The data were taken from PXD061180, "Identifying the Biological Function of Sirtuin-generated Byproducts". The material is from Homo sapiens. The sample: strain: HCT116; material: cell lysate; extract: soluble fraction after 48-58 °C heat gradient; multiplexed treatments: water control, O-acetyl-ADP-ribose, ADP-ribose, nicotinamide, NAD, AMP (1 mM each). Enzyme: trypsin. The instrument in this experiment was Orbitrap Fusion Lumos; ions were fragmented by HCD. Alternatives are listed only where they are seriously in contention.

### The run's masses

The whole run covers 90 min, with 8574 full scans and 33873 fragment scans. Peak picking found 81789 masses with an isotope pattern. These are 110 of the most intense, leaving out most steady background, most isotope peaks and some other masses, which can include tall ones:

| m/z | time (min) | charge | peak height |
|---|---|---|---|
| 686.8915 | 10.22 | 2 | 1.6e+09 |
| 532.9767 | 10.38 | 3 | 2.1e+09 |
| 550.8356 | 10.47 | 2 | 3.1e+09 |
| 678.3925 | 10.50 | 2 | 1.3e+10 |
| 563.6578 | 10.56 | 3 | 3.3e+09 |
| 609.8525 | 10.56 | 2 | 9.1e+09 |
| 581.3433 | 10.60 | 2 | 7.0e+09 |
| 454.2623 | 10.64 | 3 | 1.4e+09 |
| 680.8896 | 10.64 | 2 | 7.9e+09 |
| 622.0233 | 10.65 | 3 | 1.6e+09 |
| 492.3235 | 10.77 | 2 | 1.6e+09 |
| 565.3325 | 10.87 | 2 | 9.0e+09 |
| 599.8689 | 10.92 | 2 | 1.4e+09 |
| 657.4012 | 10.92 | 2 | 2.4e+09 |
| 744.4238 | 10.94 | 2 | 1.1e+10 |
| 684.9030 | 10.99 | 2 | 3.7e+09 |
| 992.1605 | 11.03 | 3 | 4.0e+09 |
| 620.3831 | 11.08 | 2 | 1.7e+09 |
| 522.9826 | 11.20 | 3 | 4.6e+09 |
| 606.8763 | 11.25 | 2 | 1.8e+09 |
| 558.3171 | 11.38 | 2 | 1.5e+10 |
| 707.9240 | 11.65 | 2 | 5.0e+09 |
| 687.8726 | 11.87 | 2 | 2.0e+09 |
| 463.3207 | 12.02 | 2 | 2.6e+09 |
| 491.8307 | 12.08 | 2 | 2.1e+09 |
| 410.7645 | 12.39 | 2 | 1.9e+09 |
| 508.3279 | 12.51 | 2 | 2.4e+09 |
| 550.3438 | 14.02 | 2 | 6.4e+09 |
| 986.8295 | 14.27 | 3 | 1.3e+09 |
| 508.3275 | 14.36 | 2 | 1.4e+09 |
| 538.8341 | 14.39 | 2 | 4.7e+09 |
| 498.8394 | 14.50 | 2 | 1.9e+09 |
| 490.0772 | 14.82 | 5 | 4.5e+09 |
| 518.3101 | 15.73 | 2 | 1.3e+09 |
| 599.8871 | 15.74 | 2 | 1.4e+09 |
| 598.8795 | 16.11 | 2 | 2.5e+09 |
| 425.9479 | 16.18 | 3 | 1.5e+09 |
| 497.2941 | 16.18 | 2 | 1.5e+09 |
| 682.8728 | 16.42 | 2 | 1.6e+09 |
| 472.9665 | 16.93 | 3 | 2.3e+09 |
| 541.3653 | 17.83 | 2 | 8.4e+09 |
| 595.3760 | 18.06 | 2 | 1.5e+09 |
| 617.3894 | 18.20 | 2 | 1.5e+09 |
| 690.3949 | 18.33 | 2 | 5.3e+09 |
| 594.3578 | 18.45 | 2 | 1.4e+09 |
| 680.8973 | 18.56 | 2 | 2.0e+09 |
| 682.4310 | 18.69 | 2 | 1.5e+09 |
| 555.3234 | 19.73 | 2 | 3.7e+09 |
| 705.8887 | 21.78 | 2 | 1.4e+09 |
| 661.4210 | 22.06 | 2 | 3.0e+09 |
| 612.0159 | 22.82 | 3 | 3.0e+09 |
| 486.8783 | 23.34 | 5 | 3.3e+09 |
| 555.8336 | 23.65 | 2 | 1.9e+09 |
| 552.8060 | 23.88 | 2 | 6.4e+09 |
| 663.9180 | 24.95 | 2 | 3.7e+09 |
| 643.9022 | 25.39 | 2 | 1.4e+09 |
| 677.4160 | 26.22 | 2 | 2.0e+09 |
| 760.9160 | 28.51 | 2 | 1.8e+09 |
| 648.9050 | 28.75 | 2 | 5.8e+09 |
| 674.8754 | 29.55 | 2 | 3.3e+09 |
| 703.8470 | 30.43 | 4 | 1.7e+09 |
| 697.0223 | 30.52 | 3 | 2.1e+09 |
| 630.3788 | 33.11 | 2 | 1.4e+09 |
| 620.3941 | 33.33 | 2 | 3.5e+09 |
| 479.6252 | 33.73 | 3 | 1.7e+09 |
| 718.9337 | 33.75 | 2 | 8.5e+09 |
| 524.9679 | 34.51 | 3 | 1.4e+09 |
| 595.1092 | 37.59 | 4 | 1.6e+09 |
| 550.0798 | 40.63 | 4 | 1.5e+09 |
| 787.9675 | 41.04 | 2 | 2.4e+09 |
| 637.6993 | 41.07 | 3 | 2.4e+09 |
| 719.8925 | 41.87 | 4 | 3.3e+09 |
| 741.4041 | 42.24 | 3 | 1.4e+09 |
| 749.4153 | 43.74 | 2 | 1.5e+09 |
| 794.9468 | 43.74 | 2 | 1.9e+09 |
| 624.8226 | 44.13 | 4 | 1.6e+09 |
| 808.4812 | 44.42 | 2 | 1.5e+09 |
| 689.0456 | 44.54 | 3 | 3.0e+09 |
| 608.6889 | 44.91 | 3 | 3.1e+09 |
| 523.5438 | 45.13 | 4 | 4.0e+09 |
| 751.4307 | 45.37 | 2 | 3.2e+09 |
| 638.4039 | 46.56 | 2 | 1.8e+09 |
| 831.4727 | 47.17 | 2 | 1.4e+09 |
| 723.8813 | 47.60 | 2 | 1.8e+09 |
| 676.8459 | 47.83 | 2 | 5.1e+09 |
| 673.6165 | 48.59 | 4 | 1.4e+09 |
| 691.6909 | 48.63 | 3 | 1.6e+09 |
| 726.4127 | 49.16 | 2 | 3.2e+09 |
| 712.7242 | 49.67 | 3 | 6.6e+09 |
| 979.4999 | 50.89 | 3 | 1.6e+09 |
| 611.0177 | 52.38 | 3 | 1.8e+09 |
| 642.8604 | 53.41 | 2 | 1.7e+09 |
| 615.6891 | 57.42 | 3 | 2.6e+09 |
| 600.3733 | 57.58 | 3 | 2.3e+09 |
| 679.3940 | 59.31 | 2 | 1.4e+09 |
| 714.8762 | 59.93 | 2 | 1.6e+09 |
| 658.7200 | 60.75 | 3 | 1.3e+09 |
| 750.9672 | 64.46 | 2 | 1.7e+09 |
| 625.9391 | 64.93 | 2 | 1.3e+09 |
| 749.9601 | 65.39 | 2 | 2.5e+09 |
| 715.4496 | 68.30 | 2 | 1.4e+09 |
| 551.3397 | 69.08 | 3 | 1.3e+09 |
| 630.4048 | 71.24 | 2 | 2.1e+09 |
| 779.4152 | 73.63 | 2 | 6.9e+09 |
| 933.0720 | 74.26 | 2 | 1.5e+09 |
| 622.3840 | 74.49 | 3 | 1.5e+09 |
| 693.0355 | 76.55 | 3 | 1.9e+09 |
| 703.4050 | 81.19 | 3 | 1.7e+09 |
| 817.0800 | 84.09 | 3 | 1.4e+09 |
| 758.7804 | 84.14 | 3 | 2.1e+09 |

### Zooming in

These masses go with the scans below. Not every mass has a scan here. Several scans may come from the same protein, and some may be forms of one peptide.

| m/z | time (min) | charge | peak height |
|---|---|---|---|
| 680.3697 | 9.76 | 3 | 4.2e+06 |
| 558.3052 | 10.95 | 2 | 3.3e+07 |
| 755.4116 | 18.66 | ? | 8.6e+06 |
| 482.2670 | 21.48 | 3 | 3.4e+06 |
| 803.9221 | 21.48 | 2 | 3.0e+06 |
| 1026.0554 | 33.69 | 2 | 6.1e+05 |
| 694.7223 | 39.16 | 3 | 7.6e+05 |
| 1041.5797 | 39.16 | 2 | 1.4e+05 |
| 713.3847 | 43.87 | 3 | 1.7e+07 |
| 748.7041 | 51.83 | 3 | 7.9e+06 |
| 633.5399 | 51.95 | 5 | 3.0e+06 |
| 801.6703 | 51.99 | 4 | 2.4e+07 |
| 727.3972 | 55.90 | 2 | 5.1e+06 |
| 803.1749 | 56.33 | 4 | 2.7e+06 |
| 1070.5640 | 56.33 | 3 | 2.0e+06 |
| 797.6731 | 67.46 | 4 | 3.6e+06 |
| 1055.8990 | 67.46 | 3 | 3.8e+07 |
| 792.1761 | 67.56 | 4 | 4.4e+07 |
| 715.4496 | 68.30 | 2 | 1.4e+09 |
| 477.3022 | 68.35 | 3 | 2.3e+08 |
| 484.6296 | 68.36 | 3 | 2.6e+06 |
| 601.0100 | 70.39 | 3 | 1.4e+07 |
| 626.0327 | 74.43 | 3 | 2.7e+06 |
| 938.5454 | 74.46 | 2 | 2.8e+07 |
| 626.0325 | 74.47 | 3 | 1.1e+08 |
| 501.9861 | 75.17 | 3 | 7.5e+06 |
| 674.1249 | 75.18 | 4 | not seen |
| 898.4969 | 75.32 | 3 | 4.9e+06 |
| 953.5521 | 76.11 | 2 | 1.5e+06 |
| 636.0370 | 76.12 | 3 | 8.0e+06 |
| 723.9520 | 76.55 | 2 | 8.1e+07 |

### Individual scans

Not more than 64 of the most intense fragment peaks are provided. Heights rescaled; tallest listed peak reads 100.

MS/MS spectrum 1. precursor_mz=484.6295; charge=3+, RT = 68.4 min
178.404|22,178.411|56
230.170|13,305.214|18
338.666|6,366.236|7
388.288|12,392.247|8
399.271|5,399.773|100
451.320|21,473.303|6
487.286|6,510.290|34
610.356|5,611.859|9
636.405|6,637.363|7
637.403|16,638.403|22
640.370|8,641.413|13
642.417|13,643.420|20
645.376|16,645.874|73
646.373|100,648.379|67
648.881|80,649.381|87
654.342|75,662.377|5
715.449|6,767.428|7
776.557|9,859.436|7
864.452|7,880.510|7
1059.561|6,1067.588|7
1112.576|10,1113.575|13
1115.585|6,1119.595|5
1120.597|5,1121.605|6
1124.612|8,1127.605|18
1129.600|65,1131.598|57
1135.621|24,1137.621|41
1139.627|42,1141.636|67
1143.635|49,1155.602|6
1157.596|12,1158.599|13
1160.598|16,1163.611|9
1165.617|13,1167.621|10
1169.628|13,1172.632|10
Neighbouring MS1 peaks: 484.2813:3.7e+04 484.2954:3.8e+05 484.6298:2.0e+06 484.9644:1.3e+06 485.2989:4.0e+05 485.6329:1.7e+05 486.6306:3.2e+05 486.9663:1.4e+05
Ion assignments: -
Potential peptides: not identified

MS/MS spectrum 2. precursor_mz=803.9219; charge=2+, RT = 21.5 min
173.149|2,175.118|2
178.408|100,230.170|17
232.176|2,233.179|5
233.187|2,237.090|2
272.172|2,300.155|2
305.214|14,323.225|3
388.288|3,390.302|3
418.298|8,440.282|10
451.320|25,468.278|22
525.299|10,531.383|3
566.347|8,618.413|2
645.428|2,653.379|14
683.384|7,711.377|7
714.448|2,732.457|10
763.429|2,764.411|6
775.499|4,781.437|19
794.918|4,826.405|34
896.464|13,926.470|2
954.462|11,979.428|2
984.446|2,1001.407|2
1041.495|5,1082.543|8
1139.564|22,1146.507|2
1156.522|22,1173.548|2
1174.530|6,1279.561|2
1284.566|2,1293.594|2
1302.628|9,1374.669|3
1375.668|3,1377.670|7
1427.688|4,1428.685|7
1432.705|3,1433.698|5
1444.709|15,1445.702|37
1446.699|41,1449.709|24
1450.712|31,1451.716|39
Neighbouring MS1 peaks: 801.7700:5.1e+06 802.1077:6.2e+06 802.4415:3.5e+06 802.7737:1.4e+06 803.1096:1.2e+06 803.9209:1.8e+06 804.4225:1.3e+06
Ion assignments:
ion	m/z
y1 +K(+304.21)	451.320
y2 +D	566.347
y3 +S	653.379
y4 +Q	781.437
y5 +D	896.464
y6 +W	1082.543
y7 +G	1139.564
b1 +(+304.21)-Y	468.278
b2 +G	525.299
b3 +W	711.377
b4 +D	826.405
b5 +Q	954.462
b6 +S	1041.495
b7 +D	1156.522
y4-H2O	763.429
y4-NH3	764.411
a1	440.282
a3	683.384
a5	926.470
prec-H2O++	794.918
intact tag	305.214
Potential peptides:
1. (+304.21)-YGWDQSDK(+304.21): 99%
Source protein: Calcyclin-binding protein (CACYBP, Q9HB71)

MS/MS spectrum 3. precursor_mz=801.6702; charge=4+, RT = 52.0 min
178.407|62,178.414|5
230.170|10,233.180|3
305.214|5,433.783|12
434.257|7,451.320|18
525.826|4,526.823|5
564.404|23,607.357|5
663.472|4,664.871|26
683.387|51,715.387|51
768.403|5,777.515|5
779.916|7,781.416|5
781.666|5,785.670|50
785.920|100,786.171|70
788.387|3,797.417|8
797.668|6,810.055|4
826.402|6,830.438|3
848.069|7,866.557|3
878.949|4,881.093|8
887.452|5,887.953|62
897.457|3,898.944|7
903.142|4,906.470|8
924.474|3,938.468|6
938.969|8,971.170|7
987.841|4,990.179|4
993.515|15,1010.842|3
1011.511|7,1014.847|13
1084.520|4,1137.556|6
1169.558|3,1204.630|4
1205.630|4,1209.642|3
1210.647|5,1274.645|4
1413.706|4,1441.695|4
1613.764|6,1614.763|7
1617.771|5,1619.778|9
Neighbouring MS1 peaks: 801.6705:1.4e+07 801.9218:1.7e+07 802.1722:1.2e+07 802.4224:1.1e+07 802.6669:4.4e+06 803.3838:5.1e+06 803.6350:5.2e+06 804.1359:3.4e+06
Ion assignments:
ion	m/z
y1 +K(+304.21)	451.320
y2 +L	564.404
y3 +V	663.472
y4 +N	777.515
y14++	938.468
y18++	1169.558
b1 +(+304.21)-E	434.257
b2 +K(+304.21)	866.557
b2++	433.783
b4++ +PS	525.826
b5++ +Y	607.357
b6++ +D	664.871
b8++ +TE	779.916
b9++ +T	830.438
b10++ +D	887.953
y14-CH4SO++	906.470
y18-CH4SO++	1137.556
b10-H2O++	878.949
prec-CH4SO++++	785.670
prec-NH3++++	797.417
intact tag	305.214
prec-CH4SO++++ isotope	785.920
prec-CH4SO++++ 2nd isotope	786.171
prec-NH3++++ isotope	797.668
y14++ isotope	938.969
Potential peptides:
1. (+304.21)-EK(+304.21)PSYDTETDPSEGLM(+15.99)NVLK(+304.21) with a sodium ion in place of a proton (+21.982 Da); the site is not settled: 90%
Source protein: Calcyclin-binding protein (CACYBP, Q9HB71)

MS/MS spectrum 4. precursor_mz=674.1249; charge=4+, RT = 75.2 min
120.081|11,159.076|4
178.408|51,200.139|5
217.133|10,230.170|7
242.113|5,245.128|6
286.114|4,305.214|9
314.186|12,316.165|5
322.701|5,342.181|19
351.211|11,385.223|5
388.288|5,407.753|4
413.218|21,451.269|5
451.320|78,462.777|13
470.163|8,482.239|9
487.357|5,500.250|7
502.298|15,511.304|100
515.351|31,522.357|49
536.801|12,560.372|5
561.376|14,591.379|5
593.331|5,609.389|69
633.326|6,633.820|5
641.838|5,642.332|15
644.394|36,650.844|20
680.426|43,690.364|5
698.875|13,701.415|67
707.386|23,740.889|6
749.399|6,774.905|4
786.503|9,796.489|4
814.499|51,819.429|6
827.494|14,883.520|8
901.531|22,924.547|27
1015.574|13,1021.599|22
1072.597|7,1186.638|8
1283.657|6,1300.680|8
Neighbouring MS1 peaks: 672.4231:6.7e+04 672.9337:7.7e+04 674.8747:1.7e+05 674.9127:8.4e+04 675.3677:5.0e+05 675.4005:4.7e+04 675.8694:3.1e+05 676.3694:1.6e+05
Ion assignments:
ion	m/z
y1 +K(+304.21)	451.320
y2 +A	522.357
y3 +S	609.389
y4 +A	680.426
y5 +F	827.494
y6 +P	924.547
y6++	462.777
y7 +P	1021.599
y7++	511.304
b2 +(+304.21)-PL	515.351
b3 +E	644.394
b4 +G	701.415
b5 +L	814.499
b6 +S	901.531
b7 +N	1015.574
b8 +G	1072.597
b9 +N	1186.638
b10 +N	1300.680
y3-H2O	591.379
y7-H2O++	502.298
b5-H2O	796.489
b6-H2O	883.520
b10-NH3	1283.657
a2	487.357
a5	786.503
int SA	159.076
int PF-CO	217.133
int PF	245.128
int NGN	286.114
int PFA	316.165
int PPF	342.181
int APPF	413.218
int PPFAS	500.250
Imm-F	120.081
intact tag	305.214
Potential peptides:
1. (+304.21)-PLEGLSNGNNITSAPPFASAK(+304.21): 99%
Source protein: Nuclear pore complex protein Nup50 (NUP50, Q9UKX7)

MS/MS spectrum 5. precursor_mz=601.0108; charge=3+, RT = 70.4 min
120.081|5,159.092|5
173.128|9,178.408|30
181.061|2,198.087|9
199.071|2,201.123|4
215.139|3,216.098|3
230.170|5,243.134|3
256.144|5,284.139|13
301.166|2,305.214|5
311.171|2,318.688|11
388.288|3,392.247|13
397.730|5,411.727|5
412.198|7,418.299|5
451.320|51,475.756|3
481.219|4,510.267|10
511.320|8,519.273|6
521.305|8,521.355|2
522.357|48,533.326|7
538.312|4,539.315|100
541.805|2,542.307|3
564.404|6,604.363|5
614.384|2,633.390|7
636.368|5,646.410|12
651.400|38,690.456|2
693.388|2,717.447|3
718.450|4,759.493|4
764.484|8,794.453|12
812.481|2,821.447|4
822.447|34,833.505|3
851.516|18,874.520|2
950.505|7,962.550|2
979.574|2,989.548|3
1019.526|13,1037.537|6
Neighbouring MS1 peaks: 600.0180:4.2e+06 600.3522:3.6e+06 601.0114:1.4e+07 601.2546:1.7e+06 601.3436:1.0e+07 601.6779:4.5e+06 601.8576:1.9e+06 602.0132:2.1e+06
Ion assignments:
ion	m/z
y1 +K(+304.21)	451.320
y2 +A	522.357
y3 +E	651.400
y4 +L	764.484
y5 +S	851.516
y6 +Q	979.574
b1 +(+304.21)-S	392.247
b2 +F	539.315
b3 +P	636.368
b4 +W	822.447
b5 +Q	950.505
b6 +S	1037.537
y3-H2O	633.390
y5-H2O	833.505
y6-NH3	962.550
b2-H2O	521.305
b6-H2O	1019.526
a2	511.320
a4	794.453
int SL-CO	173.128
int QS-H2O	198.087
int SL	201.123
int LE-CO	215.139
int QS	216.098
int LE	243.134
int PW-CO	256.144
int PW	284.139
int PWQ	412.198
Imm-F	120.081
Imm-W	159.092
intact tag	305.214
Potential peptides:
1. (+304.21)-SFPWQSLEAK(+304.21): 99%
Source protein: Putative protein N-methyltransferase FAM86B1 (FAM86B1, Q8N7N1) (or a close relative)

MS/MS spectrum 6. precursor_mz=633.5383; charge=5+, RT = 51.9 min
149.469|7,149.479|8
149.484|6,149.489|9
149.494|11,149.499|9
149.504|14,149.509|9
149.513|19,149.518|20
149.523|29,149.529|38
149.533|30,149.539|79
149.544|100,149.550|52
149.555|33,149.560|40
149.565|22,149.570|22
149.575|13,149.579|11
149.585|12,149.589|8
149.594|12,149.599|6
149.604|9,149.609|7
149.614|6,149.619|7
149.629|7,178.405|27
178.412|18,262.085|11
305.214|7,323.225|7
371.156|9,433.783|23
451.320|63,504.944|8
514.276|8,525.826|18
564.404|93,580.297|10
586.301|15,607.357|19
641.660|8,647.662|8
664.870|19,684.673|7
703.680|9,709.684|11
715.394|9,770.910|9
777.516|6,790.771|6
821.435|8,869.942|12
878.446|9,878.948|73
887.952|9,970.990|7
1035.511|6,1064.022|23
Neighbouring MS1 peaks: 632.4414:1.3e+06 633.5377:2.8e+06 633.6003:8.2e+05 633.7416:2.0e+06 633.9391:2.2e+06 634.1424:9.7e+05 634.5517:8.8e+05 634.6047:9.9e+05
Relative to scan 3, this peptide measures about 40.00 Da lighter. Recurring here: scan 3's b2++, b4++, b5++, b6++, y1, y2 and y4.
Ion assignments:
ion	m/z
y1 +K(+304.21)	451.320
y2 +L	564.404
y4 +NV	777.516
b2++ +(+304.21)-EK(+304.21)	433.783
b4++ +PS	525.826
b5++ +Y	607.357
b6++ +D	664.870
b7++ +T	715.394
b8++ +E(-18.01)	770.910
b9++ +T	821.435
b10++ +D	878.948
b12++ +PS	970.990
b13++ +E	1035.511
b14++ +G	1064.022
b10-H2O++	869.942
int PSEG	371.156
intact tag	305.214
Potential peptides:
1. (+304.21)-EK(+304.21)PSYDTE(-18.01)TDPSEGLM(+15.99)NVLK(+304.21): 50%
2. (+304.21)-EK(+304.21)PSYDTET(-18.01)DPSEGLM(+15.99)NVLK(+304.21): 15%
3. (+304.21)-EK(+304.21)PSYDT(-18.01)ETDPSEGLM(+15.99)NVLK(+304.21): 15%
4. other: 20%
Source protein: Calcyclin-binding protein (CACYBP, Q9HB71)

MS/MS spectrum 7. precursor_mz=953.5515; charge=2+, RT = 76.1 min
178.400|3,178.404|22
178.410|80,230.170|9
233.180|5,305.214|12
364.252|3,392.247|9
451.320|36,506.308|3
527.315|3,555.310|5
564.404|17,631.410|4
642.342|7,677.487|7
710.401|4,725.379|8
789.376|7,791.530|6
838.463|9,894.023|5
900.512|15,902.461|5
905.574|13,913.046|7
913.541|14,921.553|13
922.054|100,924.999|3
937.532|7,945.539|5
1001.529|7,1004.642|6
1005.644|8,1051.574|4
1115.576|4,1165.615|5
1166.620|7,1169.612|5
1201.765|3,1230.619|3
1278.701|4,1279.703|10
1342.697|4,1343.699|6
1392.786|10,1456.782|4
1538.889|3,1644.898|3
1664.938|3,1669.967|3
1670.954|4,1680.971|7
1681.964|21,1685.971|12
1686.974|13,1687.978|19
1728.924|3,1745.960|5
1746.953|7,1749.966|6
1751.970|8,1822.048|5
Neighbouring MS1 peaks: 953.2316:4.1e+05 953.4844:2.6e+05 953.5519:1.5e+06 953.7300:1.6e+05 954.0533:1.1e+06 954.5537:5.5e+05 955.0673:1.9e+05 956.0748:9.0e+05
Ion assignments:
ion	m/z
y1 +K(+304.21)	451.320
y2 +L	564.404
y3 +L	677.487
y4 +N	791.530
y5 +N	905.574
y6 +V	1004.642
b1 +(+304.21)-S	392.247
b2 +Y	555.310
b3 +S	642.342
b4 +M(+15.99)	789.376
b5 +I	902.461
b6 +V	1001.529
b7 +N	1115.576
b9 +NL	1342.697
b4-CH4SO	725.379
b5-CH4SO	838.463
b6-CH4SO	937.532
b7-CH4SO	1051.574
b8-CH4SO	1165.615
b9-CH4SO	1278.701
a1	364.252
a2	527.315
prec-CH4SO++	921.553
intact tag	305.214
Potential peptides:
1. (+304.21)-SYSM(+15.99)IVNNLLK(+304.21): 99%
Source protein: Calcyclin-binding protein (CACYBP, Q9HB71)

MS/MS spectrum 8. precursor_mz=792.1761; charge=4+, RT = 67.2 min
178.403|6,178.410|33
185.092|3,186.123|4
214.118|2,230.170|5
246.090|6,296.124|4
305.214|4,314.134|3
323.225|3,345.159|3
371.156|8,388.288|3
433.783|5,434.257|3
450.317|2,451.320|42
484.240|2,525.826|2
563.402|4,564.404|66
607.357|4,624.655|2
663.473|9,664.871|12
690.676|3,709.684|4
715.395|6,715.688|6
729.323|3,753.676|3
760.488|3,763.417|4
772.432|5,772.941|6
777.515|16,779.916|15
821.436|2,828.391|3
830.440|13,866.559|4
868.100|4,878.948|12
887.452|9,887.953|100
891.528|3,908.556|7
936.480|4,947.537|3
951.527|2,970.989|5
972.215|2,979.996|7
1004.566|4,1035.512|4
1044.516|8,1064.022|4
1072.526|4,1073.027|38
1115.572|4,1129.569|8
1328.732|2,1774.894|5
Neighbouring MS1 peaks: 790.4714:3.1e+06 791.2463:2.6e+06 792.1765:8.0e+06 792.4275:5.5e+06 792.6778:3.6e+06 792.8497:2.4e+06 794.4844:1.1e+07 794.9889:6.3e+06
Against scan 3, the neutral mass is about 37.98 Da lighter. Recurring here: scan 3's b6++, b8++, b9++, b10++, y1, y2, y3 and y4.
Ion assignments:
ion	m/z
y1 +K(+304.21)	451.320
y2 +L	564.404
y3 +V	663.473
y4 +N	777.515
y5 +M	908.556
b1 +(+304.21)-E	434.257
b2 +K(+304.21)	866.559
b2++	433.783
b4++ +PS	525.826
b5++ +Y	607.357
b6 +D	1328.732
b6++	664.871
b7++ +T	715.395
b8++ +E	779.916
b9++ +T	830.440
b10 +D	1774.894
b10++	887.953
b11++ +P	936.480
b12++ +S	979.996
b13++ +E	1044.516
b14++ +G	1073.027
b15++ +L	1129.569
y4-NH3	760.488
y5-NH3	891.528
b9-H2O++	821.436
b10-H2O++	878.948
b12-H2O++	970.989
b13-H2O++	1035.512
b14-H2O++	1064.022
int PS	185.092
int NV-CO	186.123
int NV	214.118
int MN	246.090
int TDP-H2O	296.124
int TDP	314.134
int MNV	345.159
int PSEG	371.156
int PSEGL	484.240
intact tag	305.214
Potential peptides:
1. (+304.21)-EK(+304.21)PSYDTETDPSEGLMNVLK(+304.21): 99%
Source protein: Calcyclin-binding protein (CACYBP, Q9HB71)

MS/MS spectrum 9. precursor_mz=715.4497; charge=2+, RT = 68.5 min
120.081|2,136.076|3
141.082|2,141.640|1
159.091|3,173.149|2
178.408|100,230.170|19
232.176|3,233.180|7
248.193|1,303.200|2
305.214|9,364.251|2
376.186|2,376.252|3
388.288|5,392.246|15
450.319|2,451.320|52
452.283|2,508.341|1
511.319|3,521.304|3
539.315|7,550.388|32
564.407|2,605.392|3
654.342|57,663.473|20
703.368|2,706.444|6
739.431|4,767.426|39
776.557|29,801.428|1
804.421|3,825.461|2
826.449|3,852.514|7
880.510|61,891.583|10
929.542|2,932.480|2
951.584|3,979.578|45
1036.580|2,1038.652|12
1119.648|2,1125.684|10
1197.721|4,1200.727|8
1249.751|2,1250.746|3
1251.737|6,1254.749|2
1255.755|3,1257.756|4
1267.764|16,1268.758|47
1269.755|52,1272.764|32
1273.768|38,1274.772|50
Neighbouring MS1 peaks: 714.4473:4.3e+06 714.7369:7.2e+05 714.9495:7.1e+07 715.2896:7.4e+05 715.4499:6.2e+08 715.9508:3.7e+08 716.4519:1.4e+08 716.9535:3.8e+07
Ion assignments:
ion	m/z
y1 +K(+304.21)	451.320
y2 +V	550.388
y3 +L	663.473
y4 +L	776.557
y5 +D	891.583
y6 +F	1038.652
b1 +(+304.21)-S	392.246
b2 +F	539.315
b3 +D	654.342
b4 +L	767.426
b5 +L	880.510
b6 +V	979.578
b2-H2O	521.304
a1	364.251
a2	511.319
a4	739.431
a5	852.514
a6	951.584
prec-H2O++	706.444
int FDL	376.186
Imm-F	120.081
intact tag	305.214
Potential peptides:
1. (+304.21)-SFDLLVK(+304.21): 99%
Source protein: Calcyclin-binding protein (CACYBP, Q9HB71)

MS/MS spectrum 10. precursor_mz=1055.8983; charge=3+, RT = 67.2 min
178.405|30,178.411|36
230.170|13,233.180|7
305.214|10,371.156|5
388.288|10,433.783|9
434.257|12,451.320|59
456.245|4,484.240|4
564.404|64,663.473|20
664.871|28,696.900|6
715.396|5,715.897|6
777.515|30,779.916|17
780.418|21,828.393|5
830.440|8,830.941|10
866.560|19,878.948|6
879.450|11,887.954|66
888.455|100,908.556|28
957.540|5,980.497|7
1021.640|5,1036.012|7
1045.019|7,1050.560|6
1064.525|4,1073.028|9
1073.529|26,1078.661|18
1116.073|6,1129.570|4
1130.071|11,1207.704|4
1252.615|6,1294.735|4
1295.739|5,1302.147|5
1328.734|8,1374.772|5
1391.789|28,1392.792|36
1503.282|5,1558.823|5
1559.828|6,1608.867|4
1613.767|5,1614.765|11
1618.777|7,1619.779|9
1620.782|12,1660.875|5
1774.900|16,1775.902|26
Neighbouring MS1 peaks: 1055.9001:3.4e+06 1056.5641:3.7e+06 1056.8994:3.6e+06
The same neutral mass as scan 8, in a different charge state and at about the same time. Recurring here: scan 8's b10++, b14++, b15++, y1, y2, y3, y4 and y5.
Ion assignments:
ion	m/z
y1 +K(+304.21)	451.320
y2 +L	564.404
y3 +V	663.473
y4 +N	777.515
y5 +M	908.556
y6 +L	1021.640
y7 +G	1078.661
y8 +E	1207.704
y9 +S	1294.735
y10 +P	1391.789
b1 +(+304.21)-E	434.257
b2 +K(+304.21)	866.560
b2++	433.783
b6	1328.734
b6++	664.871
b7++ +T	715.396
b8 +E	1558.823
b8++	779.916
b9++ +T	830.440
b10 +D	1774.900
b10++	887.954
b14++	1073.028
b15++ +L	1129.570
y10-NH3	1374.772
b10-H2O++	878.948
b13-NH3++	1036.012
int PSEG	371.156
int PSEGL	484.240
intact tag	305.214
b7++ isotope	715.897
b8++ isotope	780.418
b9++ isotope	830.941
b10-H2O++ isotope	879.450
b10++ isotope	888.455
b15++ isotope	1130.071
y9 isotope	1295.739
y10 isotope	1392.792
b8 isotope	1559.828
b10 isotope	1775.902
Potential peptides:
1. (+304.21)-EK(+304.21)PSYDTETDPSEGLMNVLK(+304.21): 99%
Source protein: Calcyclin-binding protein (CACYBP, Q9HB71)

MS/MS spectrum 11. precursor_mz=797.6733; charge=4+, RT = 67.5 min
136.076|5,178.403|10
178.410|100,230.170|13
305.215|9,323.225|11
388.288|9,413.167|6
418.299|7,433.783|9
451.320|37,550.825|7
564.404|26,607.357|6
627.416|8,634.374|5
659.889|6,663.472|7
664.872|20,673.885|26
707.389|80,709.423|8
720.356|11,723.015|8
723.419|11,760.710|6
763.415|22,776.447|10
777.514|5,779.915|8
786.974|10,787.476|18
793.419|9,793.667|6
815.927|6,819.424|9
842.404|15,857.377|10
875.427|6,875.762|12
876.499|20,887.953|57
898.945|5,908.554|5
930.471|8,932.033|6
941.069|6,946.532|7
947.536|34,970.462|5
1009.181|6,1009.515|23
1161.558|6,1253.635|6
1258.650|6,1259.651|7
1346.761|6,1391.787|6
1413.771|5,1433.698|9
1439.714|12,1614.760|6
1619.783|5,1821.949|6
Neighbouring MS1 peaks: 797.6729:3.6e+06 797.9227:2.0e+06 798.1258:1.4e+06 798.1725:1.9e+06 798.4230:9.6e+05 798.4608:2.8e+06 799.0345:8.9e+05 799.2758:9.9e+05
Compared with scan 3, the neutral mass is about 15.99 Da lighter. Shared peaks include that scan's b5++, b6++, b8++, b10++, y1, y2, y3 and y4. Moved by the same mass, divided by the ion's charge: that scan's y14++ to 930.471, y18++ to 1161.558.
Ion assignments:
ion	m/z
y1 +K(+304.21)	451.320
y2 +L	564.404
y3 +V	663.472
y4 +N	777.514
y5 +M	908.554
y10	1413.771
y10++	707.389
y14++	930.471
y18++	1161.558
b2++ +(+304.21)-EK(+304.21)	433.783
b5++ +PSY	607.357
b6++ +D	664.872
b8++ +TE	779.915
b10++ +TD	887.953
prec-NH3++++	793.419
Imm-Y	136.076
intact tag	305.215
prec-NH3++++ isotope	793.667
Potential peptides:
1. (+304.21)-EK(+304.21)PSYDTETDPSEGLMNVLK(+304.21) and a sodium ion in place of a proton (+21.982 Da), position not fixed by the fragments: 90%
Source protein: Calcyclin-binding protein (CACYBP, Q9HB71)

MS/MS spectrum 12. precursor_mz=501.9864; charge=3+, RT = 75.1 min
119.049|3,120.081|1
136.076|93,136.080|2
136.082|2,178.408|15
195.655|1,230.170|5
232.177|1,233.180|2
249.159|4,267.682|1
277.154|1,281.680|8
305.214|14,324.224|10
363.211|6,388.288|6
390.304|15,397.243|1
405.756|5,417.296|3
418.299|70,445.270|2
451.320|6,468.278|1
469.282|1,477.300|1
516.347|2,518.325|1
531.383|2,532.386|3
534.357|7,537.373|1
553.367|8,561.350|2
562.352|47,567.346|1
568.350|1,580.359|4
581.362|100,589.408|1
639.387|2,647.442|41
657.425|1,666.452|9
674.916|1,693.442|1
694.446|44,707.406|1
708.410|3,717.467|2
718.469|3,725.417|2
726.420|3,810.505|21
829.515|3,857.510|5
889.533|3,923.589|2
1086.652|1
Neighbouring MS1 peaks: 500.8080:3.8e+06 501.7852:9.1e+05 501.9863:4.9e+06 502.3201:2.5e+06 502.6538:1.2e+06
Ion assignments:
ion	m/z
y1 +K(+304.21)	451.320
y2 +T(-18.01)	534.357
y2++	267.682
y3 +L	647.442
y3++	324.224
y4 +Y	810.505
y4++	405.756
y5 +L	923.589
y6 +Y	1086.652
b1 +(+304.21)-I	418.299
b2 +Y	581.362
b3 +L	694.446
b4 +Y	857.510
y2-H2O	516.347
y4-NH3++	397.243
a1	390.304
a2	553.367
a3	666.452
a4	829.515
int YL-CO	249.159
int YL	277.154
Imm-Y	136.076
intact tag	305.214
Potential peptides:
1. (+304.21)-IYLYLT(-18.01)K(+304.21): 90%
Source protein: Glycine--tRNA ligase (GARS1, P41250)

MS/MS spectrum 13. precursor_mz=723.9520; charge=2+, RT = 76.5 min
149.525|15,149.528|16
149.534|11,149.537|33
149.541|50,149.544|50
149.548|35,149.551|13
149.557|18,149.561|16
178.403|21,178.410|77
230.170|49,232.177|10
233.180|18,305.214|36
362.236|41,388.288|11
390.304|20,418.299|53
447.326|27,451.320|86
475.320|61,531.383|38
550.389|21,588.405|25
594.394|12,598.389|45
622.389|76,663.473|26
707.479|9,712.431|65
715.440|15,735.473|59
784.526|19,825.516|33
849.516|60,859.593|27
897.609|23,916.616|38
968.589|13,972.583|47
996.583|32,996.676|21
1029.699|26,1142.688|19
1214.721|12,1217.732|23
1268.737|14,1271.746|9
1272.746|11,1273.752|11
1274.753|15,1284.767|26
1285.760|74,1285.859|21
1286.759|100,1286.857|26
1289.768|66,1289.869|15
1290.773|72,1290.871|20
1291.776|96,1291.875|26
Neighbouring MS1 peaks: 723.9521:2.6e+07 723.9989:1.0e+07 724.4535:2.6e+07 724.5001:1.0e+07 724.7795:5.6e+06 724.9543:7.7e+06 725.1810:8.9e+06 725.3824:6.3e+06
Ion assignments:
ion	m/z
y1 +K(+304.21)	451.320
y2 +F	598.389
y3 +N	712.431
y4 +L	825.516
y5 +F	972.583
b1 +(+304.21)-G	362.236
b2 +I	475.320
b3 +F	622.389
b4 +L	735.473
b5 +N	849.516
b6 +F	996.583
a2	447.326
a3	594.394
a4	707.479
a6	968.589
prec-NH3++	715.440
intact tag	305.214
Potential peptides:
1. (+304.21)-GIFLNFK(+304.21): 99%
Source protein: Glycine--tRNA ligase (GARS1, P41250)

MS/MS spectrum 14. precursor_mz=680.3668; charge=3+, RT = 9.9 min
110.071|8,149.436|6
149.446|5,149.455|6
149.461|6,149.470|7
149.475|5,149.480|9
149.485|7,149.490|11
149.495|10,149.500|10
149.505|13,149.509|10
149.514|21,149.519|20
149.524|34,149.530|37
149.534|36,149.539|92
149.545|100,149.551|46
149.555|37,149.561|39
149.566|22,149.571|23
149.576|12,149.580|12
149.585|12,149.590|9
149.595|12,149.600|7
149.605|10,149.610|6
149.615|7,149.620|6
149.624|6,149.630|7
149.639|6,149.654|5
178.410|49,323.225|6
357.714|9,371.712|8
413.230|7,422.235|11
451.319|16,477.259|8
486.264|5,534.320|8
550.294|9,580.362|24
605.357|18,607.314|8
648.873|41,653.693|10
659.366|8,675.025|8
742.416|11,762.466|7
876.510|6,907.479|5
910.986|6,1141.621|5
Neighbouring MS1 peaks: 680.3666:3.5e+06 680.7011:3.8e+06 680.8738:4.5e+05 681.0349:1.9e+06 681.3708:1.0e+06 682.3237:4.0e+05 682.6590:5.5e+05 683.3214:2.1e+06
Ion assignments:
ion	m/z
y1 +K(+304.21)	451.319
y2 +E	580.362
b2 +(+304.21)-TQ	534.320
b3 +A	605.357
b4 +H	742.416
b4++	371.712
b5++ +T	422.235
b6++ +Q	486.264
b7++ +Q	550.294
b8++ +N	607.314
y4-CH4SO	762.466
y5-CH4SO	876.510
b5-H2O++	413.230
b6-H2O++	477.259
Imm-H	110.071
Potential peptides:
1. (+304.21)-TQAHTQQNM(+15.99)VEK(+304.21): 90%
Source protein: NEDD4-binding protein 1 (N4BP1, O75113)

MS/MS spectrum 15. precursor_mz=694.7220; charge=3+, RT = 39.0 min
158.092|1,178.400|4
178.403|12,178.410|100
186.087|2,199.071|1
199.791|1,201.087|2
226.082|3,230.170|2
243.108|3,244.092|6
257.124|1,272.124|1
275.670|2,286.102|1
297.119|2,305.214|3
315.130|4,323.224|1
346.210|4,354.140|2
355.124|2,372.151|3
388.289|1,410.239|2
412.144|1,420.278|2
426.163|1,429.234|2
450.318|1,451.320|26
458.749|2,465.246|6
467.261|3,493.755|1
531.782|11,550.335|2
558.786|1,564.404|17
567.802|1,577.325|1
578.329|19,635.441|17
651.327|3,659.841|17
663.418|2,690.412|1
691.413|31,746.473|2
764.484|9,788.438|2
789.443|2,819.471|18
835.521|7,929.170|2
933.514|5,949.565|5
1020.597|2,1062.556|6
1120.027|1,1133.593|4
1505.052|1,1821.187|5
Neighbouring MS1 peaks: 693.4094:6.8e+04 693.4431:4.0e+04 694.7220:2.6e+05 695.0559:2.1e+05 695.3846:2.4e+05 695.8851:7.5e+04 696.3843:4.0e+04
Ion assignments:
ion	m/z
y1 +K(+304.21)	451.320
y2 +L	564.404
y3 +A	635.441
y4 +E	764.484
y5 +A	835.521
y6 +N	949.565
y7 +A	1020.597
b1 +(+304.21)-C(+57.02)	465.246
b2 +I	578.329
b3 +I	691.413
b4 +Q	819.471
b5 +N	933.514
b6 +E	1062.556
b7 +A	1133.593
y4-H2O	746.473
a2	550.335
a3	663.418
int AN-CO	158.092
int AN	186.087
int EA	201.087
int NE-H2O	226.082
int QN	243.108
int NE	244.092
int ANA	257.124
int AEA	272.124
int NEA-H2O	297.119
int NEA	315.130
int QNE-H2O	354.140
int QNE	372.151
intact tag	305.214
Potential peptides:
1. (+304.21)-C(+57.02)IIQNEANAEALK(+304.21): 99%
Source protein: RELT-like protein 2 (RELL2, Q8NC24)

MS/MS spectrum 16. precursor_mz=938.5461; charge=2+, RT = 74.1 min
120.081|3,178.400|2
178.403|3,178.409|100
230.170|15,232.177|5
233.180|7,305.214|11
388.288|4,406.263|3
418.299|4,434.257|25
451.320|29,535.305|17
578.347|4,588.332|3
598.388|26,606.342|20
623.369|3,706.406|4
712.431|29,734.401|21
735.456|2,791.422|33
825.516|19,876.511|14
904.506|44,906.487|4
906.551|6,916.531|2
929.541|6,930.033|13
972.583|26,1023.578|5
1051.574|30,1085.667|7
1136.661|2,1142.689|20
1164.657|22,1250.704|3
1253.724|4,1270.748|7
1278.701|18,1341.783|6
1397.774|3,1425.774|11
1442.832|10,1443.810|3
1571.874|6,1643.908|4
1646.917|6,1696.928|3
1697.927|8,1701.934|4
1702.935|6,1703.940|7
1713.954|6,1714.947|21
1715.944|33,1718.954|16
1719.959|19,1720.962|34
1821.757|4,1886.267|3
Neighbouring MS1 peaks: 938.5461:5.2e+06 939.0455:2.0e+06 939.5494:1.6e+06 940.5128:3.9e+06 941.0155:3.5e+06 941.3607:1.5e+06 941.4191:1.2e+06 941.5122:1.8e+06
Compared with scan 13, this peptide measures about 429.19 Da heavier. Shared peaks include that scan's y1, y2, y3, y4 and y5. Shifted by that mass: scan 13's b1 to 791.422 (b5 here), b2 to 904.506 (b6 here), b3 to 1051.574 (b7 here), b4 to 1164.657 (b8 here), b5 to 1278.701 (b9 here).
Ion assignments:
ion	m/z
y1 +K(+304.21)	451.320
y2 +F	598.388
y3 +N	712.431
y4 +L	825.516
y5 +F	972.583
y6 +I	1085.667
y7 +G	1142.689
y8 +Q	1270.748
y9 +A	1341.783
y10 +T	1442.832
b1 +(+304.21)-E	434.257
b2 +T	535.305
b3 +A	606.342
b4 +Q	734.401
b5 +G	791.422
b6 +I	904.506
b7 +F	1051.574
b8 +L	1164.657
b9 +N	1278.701
b10 +F	1425.774
y8-NH3	1253.724
b3-H2O	588.332
a1	406.263
a3	578.347
a4	706.406
a6	876.511
a7	1023.578
a8	1136.661
a9	1250.704
a10	1397.774
prec-H2O++	929.541
prec-NH3++	930.033
Imm-F	120.081
intact tag	305.214
Potential peptides:
1. (+304.21)-ETAQGIFLNFK(+304.21): 99%
Source protein: Glycine--tRNA ligase (GARS1, P41250)

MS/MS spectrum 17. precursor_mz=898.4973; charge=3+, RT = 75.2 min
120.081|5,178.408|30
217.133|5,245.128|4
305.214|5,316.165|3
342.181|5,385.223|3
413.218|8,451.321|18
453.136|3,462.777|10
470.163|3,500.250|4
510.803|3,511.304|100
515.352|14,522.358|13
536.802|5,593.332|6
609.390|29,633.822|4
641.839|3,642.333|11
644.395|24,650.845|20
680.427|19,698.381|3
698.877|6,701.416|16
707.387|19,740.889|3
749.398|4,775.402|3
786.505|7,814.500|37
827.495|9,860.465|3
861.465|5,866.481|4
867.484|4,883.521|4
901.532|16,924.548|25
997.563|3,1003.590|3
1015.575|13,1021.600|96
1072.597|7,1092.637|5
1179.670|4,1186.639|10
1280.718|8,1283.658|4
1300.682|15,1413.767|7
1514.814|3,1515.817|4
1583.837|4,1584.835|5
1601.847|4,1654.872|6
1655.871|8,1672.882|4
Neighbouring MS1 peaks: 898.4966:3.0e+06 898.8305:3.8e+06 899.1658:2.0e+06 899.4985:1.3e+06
Same neutral mass as scan 4, in a different charge state and at about the same time. Recurring here: that scan's y2, y3, y4, y5, y6, y6++, y7 and y7++.
Ion assignments:
ion	m/z
y1 +K(+304.21)	451.321
y2 +A	522.358
y3 +S	609.390
y4 +A	680.427
y5 +F	827.495
y6 +P	924.548
y6++	462.777
y7 +P	1021.600
y7++	511.304
y8 +A	1092.637
y9 +S	1179.670
y10 +T	1280.718
b2 +(+304.21)-PL	515.352
b3 +E	644.395
b4 +G	701.416
b5 +L	814.500
b6 +S	901.532
b7 +N	1015.575
b8 +G	1072.597
b9 +N	1186.639
b10 +N	1300.682
b11 +I	1413.767
b12 +T	1514.814
b13 +S	1601.847
b14 +A	1672.882
y7-H2O	1003.590
b6-H2O	883.521
b7-H2O	997.563
b10-NH3	1283.658
b13-H2O	1583.837
b14-H2O	1654.872
b14-NH3	1655.871
a5	786.505
int PF-CO	217.133
int PF	245.128
int PFA	316.165
int PPF	342.181
int APPF	413.218
int PPFAS	500.250
Imm-F	120.081
intact tag	305.214
b12 isotope	1515.817
b13-H2O isotope	1584.835
Potential peptides:
1. (+304.21)-PLEGLSNGNNITSAPPFASAK(+304.21): 99%
Source protein: Nuclear pore complex protein Nup50 (NUP50, Q9UKX7)

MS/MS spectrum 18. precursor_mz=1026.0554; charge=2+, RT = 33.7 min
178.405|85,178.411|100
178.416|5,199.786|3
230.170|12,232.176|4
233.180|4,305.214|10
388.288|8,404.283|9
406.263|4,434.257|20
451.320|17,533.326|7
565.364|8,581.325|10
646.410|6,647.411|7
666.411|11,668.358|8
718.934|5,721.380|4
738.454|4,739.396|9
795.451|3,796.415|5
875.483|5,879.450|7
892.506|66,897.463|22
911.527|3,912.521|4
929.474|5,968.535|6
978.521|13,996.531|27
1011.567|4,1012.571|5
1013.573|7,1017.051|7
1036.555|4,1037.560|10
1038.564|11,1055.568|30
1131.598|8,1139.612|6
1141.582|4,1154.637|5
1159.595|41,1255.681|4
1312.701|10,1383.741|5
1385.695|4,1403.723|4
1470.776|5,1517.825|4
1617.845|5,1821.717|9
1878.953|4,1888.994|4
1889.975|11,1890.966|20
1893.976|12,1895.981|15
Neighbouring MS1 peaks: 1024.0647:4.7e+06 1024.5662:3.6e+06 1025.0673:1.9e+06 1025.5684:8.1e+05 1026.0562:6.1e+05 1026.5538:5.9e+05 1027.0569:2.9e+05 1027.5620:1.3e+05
Ion assignments:
ion	m/z
y1 +K(+304.21)	451.320
y2 +N	565.364
y3 +T	666.411
y4 +E	795.451
y5 +P	892.506
y6 +Y	1055.568
y7 +V	1154.637
y8 +T	1255.681
y9 +G	1312.701
y10 +A	1383.741
y11 +S	1470.776
y12 +F	1617.845
b1 +(+304.21)-E	434.257
b2 +F	581.325
b3 +S	668.358
b4 +A	739.396
b5 +G	796.415
b6 +T	897.463
b7 +V	996.531
b8 +Y	1159.595
b10 +PE	1385.695
y5-NH3	875.483
y6-H2O	1037.560
b4-H2O	721.380
b6-H2O	879.450
b7-H2O	978.521
b8-H2O	1141.582
a1	406.263
a7	968.535
a8	1131.598
prec-H2O++	1017.051
intact tag	305.214
y6-H2O isotope	1038.564
Potential peptides:
1. (+304.21)-EFSAGTVYPETNK(+304.21): 99%
Source protein: NEDD4-binding protein 1 (N4BP1, O75113)

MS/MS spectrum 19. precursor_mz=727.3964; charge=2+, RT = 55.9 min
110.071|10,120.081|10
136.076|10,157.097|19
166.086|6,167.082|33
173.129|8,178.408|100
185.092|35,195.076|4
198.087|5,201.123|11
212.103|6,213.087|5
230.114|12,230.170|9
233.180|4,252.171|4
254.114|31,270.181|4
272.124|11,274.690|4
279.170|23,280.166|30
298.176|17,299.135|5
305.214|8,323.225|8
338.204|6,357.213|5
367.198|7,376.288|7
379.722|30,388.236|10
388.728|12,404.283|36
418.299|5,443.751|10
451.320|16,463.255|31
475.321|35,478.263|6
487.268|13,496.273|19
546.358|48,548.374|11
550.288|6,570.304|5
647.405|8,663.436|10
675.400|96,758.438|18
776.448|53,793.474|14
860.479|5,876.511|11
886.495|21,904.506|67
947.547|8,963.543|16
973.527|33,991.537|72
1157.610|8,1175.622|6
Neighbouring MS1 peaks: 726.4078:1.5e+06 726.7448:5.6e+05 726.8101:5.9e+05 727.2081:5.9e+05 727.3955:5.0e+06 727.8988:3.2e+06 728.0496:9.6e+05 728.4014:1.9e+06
Ion assignments:
ion	m/z
y1 +F	166.086
y2 +L	279.170
y4 +PS	463.255
y5 +S	550.288
b1 +(+304.21)-V	404.283
b2 +A	475.321
b3 +A	546.358
b4 +E	675.400
b5 +T	776.448
b6 +Q	904.506
b7 +S	991.537
b9 +PS	1175.622
b5-H2O	758.438
b6-H2O	886.495
b7-H2O	973.527
b9-H2O	1157.610
a1	376.288
a4	647.405
a6	876.511
a7	963.543
int SP-CO	157.097
int SP-H2O	167.082
int SL-CO	173.129
int SP	185.092
int SL	201.123
int TQ-H2O	212.103
int TQ	230.114
int AAE-H2O	254.114
int AAE	272.124
int PSL-H2O	280.166
int PSL	298.176
Imm-F	120.081
intact tag	305.214
Potential peptides:
1. (+304.21)-VAAETQSPSLF: 99%
Source protein: Nuclear pore complex protein Nup50 (NUP50, Q9UKX7)

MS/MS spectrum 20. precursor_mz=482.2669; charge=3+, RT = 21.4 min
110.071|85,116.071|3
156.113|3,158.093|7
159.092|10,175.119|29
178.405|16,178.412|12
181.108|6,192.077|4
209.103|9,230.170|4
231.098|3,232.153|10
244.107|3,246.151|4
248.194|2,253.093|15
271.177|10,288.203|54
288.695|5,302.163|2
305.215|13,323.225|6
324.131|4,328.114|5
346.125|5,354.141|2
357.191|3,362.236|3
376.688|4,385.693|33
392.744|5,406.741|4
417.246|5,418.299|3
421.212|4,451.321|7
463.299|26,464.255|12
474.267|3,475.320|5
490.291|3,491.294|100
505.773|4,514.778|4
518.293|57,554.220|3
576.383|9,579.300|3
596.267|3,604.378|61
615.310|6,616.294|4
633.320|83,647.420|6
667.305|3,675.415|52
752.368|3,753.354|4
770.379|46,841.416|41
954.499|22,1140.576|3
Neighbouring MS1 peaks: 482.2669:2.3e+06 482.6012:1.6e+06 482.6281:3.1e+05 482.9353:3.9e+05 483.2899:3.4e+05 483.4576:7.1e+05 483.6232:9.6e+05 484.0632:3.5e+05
Ion assignments:
ion	m/z
y1 +R	175.119
y2 +I	288.203
y3 +E	417.246
y4 +T	518.293
y5 +D	633.320
y6 +H	770.379
y6++	385.693
y7 +A	841.416
y7++	421.212
y8 +I	954.499
b1 +(+304.21)-W	491.294
b2 +I	604.378
b3 +A	675.415
b4++ +H	406.741
b5++ +D	464.255
b6++ +T	514.778
b7++ +E	579.300
y1-NH3	158.093
y2-NH3	271.177
y5-H2O	615.310
y5-NH3	616.294
y6-H2O	752.368
y6-NH3	753.354
y6-H2O++	376.688
b6-H2O++	505.773
a1	463.299
a2	576.383
a3	647.420
int AH-CO	181.108
int AH	209.103
int TE	231.098
int HD	253.093
int AHD	324.131
int DTE-H2O	328.114
int DTE	346.125
int HDT	354.141
Imm-H	110.071
Imm-W	159.092
intact tag	305.215
Potential peptides:
1. (+304.21)-WIAHDTEIR: 99%
Source protein: Gigaxonin (GAN, Q9H2C0)

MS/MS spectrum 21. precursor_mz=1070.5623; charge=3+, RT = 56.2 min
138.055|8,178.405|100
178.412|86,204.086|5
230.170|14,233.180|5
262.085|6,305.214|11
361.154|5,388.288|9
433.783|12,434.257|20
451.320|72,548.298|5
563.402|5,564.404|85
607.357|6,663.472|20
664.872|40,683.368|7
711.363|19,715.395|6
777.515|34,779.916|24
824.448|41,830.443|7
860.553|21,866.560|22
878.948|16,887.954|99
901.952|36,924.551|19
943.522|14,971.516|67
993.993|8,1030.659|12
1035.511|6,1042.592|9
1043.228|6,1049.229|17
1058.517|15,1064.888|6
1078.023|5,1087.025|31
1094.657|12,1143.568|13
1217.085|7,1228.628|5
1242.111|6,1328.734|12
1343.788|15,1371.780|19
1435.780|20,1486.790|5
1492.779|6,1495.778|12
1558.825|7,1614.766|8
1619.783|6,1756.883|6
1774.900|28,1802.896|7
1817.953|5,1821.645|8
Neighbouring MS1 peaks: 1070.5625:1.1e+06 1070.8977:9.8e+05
Against scan 3, this peptide measures about 6.01 Da heavier. The peaks in common include that scan's b6++, b8++, b9++, b10++, y1, y2, y3 and y4.
Ion assignments:
ion	m/z
y1 +K(+304.21)	451.320
y2 +L	564.404
y3 +V	663.472
y4 +N	777.515
y5 +M(+15.99)	924.551
y7 +GL	1094.657
y10 +PS(+27.99)E	1435.780
b1 +(+304.21)-E	434.257
b2 +K(+304.21)	866.560
b2++	433.783
b5++ +PSY	607.357
b6 +D	1328.734
b6++	664.872
b7++ +T	715.395
b8 +E	1558.825
b8++	779.916
b9++ +T	830.443
b10 +D	1774.900
b10++	887.954
b12++ +PS(+27.99)	993.993
b13++ +E	1058.517
b14++ +G	1087.025
b15++ +L	1143.568
b16++ +M(+15.99)	1217.085
y5-CH4SO	860.553
y7-CH4SO	1030.659
y10-CH4SO	1371.780
y14-CH4SO	1817.953
b10-H2O	1756.883
b10-H2O++	878.948
b14-H2O++	1078.023
prec-CH4SO+++	1049.229
prec-NH3+++	1064.888
int M(+15.99)N	262.085
int M(+15.99)NV	361.154
intact tag	305.214
Potential peptides:
1. (+304.21)-EK(+304.21)PSYDTETDPS(+27.99)EGLM(+15.99)NVLK(+304.21): 85%
2. other: 15%
Source protein: Calcyclin-binding protein (CACYBP, Q9HB71)

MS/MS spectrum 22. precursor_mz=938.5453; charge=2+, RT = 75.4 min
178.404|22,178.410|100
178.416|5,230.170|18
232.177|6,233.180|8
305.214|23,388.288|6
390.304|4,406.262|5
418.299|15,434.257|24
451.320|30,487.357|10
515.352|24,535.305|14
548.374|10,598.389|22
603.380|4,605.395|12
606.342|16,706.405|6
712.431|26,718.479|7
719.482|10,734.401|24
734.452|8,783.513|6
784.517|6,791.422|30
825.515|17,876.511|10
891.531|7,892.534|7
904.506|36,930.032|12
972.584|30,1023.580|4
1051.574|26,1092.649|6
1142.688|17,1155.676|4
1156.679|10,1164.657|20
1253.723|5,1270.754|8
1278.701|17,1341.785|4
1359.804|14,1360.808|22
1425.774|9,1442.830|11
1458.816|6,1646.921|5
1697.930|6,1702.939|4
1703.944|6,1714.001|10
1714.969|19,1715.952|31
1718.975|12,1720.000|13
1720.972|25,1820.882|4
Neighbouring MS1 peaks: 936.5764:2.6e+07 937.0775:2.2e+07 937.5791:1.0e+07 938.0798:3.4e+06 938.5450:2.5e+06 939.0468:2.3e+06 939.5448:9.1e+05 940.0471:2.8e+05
The same precursor as scan 16. The peaks in common include that scan's y2, y3, y4, y5, y7, y8, y9 and y10.
Ion assignments:
ion	m/z
y1 +K(+304.21)	451.320
y2 +F	598.389
y3 +N	712.431
y4 +L	825.515
y5 +F	972.584
y7 +GI	1142.688
y8 +Q	1270.754
y9 +A	1341.785
y10 +T	1442.830
b1 +(+304.21)-E	434.257
b2 +T	535.305
b3 +A	606.342
b4 +Q	734.401
b5 +G	791.422
b6 +I	904.506
b7 +F	1051.574
b8 +L	1164.657
b9 +N	1278.701
b10 +F	1425.774
y8-NH3	1253.723
a1	406.262
a4	706.405
a6	876.511
a7	1023.580
prec-NH3++	930.032
intact tag	305.214
Potential peptides:
1. (+304.21)-ETAQGIFLNFK(+304.21): 99%
Source protein: Glycine--tRNA ligase (GARS1, P41250)

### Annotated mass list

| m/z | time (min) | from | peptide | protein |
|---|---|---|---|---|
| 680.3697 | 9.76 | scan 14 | (+304.21)-TQAHTQQNM(+15.99)VEK(+304.21) | N4BP1 |
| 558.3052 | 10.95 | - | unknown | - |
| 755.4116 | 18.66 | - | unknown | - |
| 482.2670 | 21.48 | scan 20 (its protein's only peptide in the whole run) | (+304.21)-WIAHDTEIR | GAN (rests on one peptide) |
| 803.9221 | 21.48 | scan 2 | (+304.21)-YGWDQSDK(+304.21) | CACYBP |
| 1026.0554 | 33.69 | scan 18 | (+304.21)-EFSAGTVYPETNK(+304.21) | N4BP1 |
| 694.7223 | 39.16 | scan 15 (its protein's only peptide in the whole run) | (+304.21)-C(+57.02)IIQNEANAEALK(+304.21) | RELL2 (rests on one peptide) |
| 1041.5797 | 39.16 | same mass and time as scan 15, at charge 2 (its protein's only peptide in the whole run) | (+304.21)-C(+57.02)IIQNEANAEALK(+304.21) | RELL2 (rests on one peptide) |
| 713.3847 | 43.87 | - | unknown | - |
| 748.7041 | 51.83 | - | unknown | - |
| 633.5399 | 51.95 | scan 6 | (+304.21)-EK(+304.21)PSYDTE(-18.01)TDPSEGLM(+15.99)NVLK(+304.21) (site uncertain) | CACYBP |
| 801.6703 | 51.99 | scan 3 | (+304.21)-EK(+304.21)PSYDTETDPSEGLM(+15.99)NVLK(+304.21) with a sodium ion in place of a proton (+21.982 Da) (unlocalised) | CACYBP |
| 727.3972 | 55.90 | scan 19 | (+304.21)-VAAETQSPSLF | NUP50 |
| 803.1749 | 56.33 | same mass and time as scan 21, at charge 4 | (+304.21)-EK(+304.21)PSYDTETDPS(+27.99)EGLM(+15.99)NVLK(+304.21) | CACYBP |
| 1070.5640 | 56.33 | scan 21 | (+304.21)-EK(+304.21)PSYDTETDPS(+27.99)EGLM(+15.99)NVLK(+304.21) | CACYBP |
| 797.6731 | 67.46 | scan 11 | (+304.21)-EK(+304.21)PSYDTETDPSEGLMNVLK(+304.21) and a sodium ion in place of a proton (+21.982 Da), position not fixed by the fragments | CACYBP |
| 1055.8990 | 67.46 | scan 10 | (+304.21)-EK(+304.21)PSYDTETDPSEGLMNVLK(+304.21) | CACYBP |
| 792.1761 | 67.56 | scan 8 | (+304.21)-EK(+304.21)PSYDTETDPSEGLMNVLK(+304.21) | CACYBP |
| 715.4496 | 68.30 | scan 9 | (+304.21)-SFDLLVK(+304.21) | CACYBP |
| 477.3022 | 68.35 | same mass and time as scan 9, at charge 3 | (+304.21)-SFDLLVK(+304.21) | CACYBP |
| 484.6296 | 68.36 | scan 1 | unknown | - |
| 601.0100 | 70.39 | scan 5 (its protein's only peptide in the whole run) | (+304.21)-SFPWQSLEAK(+304.21) | FAM86B1 (or a close relative) (rests on one peptide) |
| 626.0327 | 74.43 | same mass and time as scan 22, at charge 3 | (+304.21)-ETAQGIFLNFK(+304.21) | GARS1 |
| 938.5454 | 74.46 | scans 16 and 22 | (+304.21)-ETAQGIFLNFK(+304.21) | GARS1 |
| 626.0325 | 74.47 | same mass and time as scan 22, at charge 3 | (+304.21)-ETAQGIFLNFK(+304.21) | GARS1 |
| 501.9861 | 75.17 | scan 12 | (+304.21)-IYLYLT(-18.01)K(+304.21) | GARS1 |
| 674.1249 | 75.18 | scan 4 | (+304.21)-PLEGLSNGNNITSAPPFASAK(+304.21) | NUP50 |
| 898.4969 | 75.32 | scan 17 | (+304.21)-PLEGLSNGNNITSAPPFASAK(+304.21) | NUP50 |
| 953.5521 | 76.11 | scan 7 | (+304.21)-SYSM(+15.99)IVNNLLK(+304.21) | CACYBP |
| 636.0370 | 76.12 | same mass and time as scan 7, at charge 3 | (+304.21)-SYSM(+15.99)IVNNLLK(+304.21) | CACYBP |
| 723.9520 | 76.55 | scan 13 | (+304.21)-GIFLNFK(+304.21) | GARS1 |

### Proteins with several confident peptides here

- Scans 2, 3, 6, 7, 8, 9, 10, 11 and 21: 4 peptides of Calcyclin-binding protein (CACYBP, Q9HB71). These scans cover residues 78-85, 112-118, 124-134 and 177-196 of its 228 residues.
- Scans 4, 17 and 19: 2 peptides of Nuclear pore complex protein Nup50 (NUP50, Q9UKX7). These scans cover residues 84-104 and 215-225 of its 468 residues.
- Scans 12, 13, 16 and 22: 3 peptides of Glycine--tRNA ligase (GARS1, P41250). These scans cover residues 299-309 and 413-419 of its 739 residues.
- Scans 14 and 18: 2 peptides of NEDD4-binding protein 1 (N4BP1, O75113). These scans cover residues 396-408 and 430-441 of its 896 residues.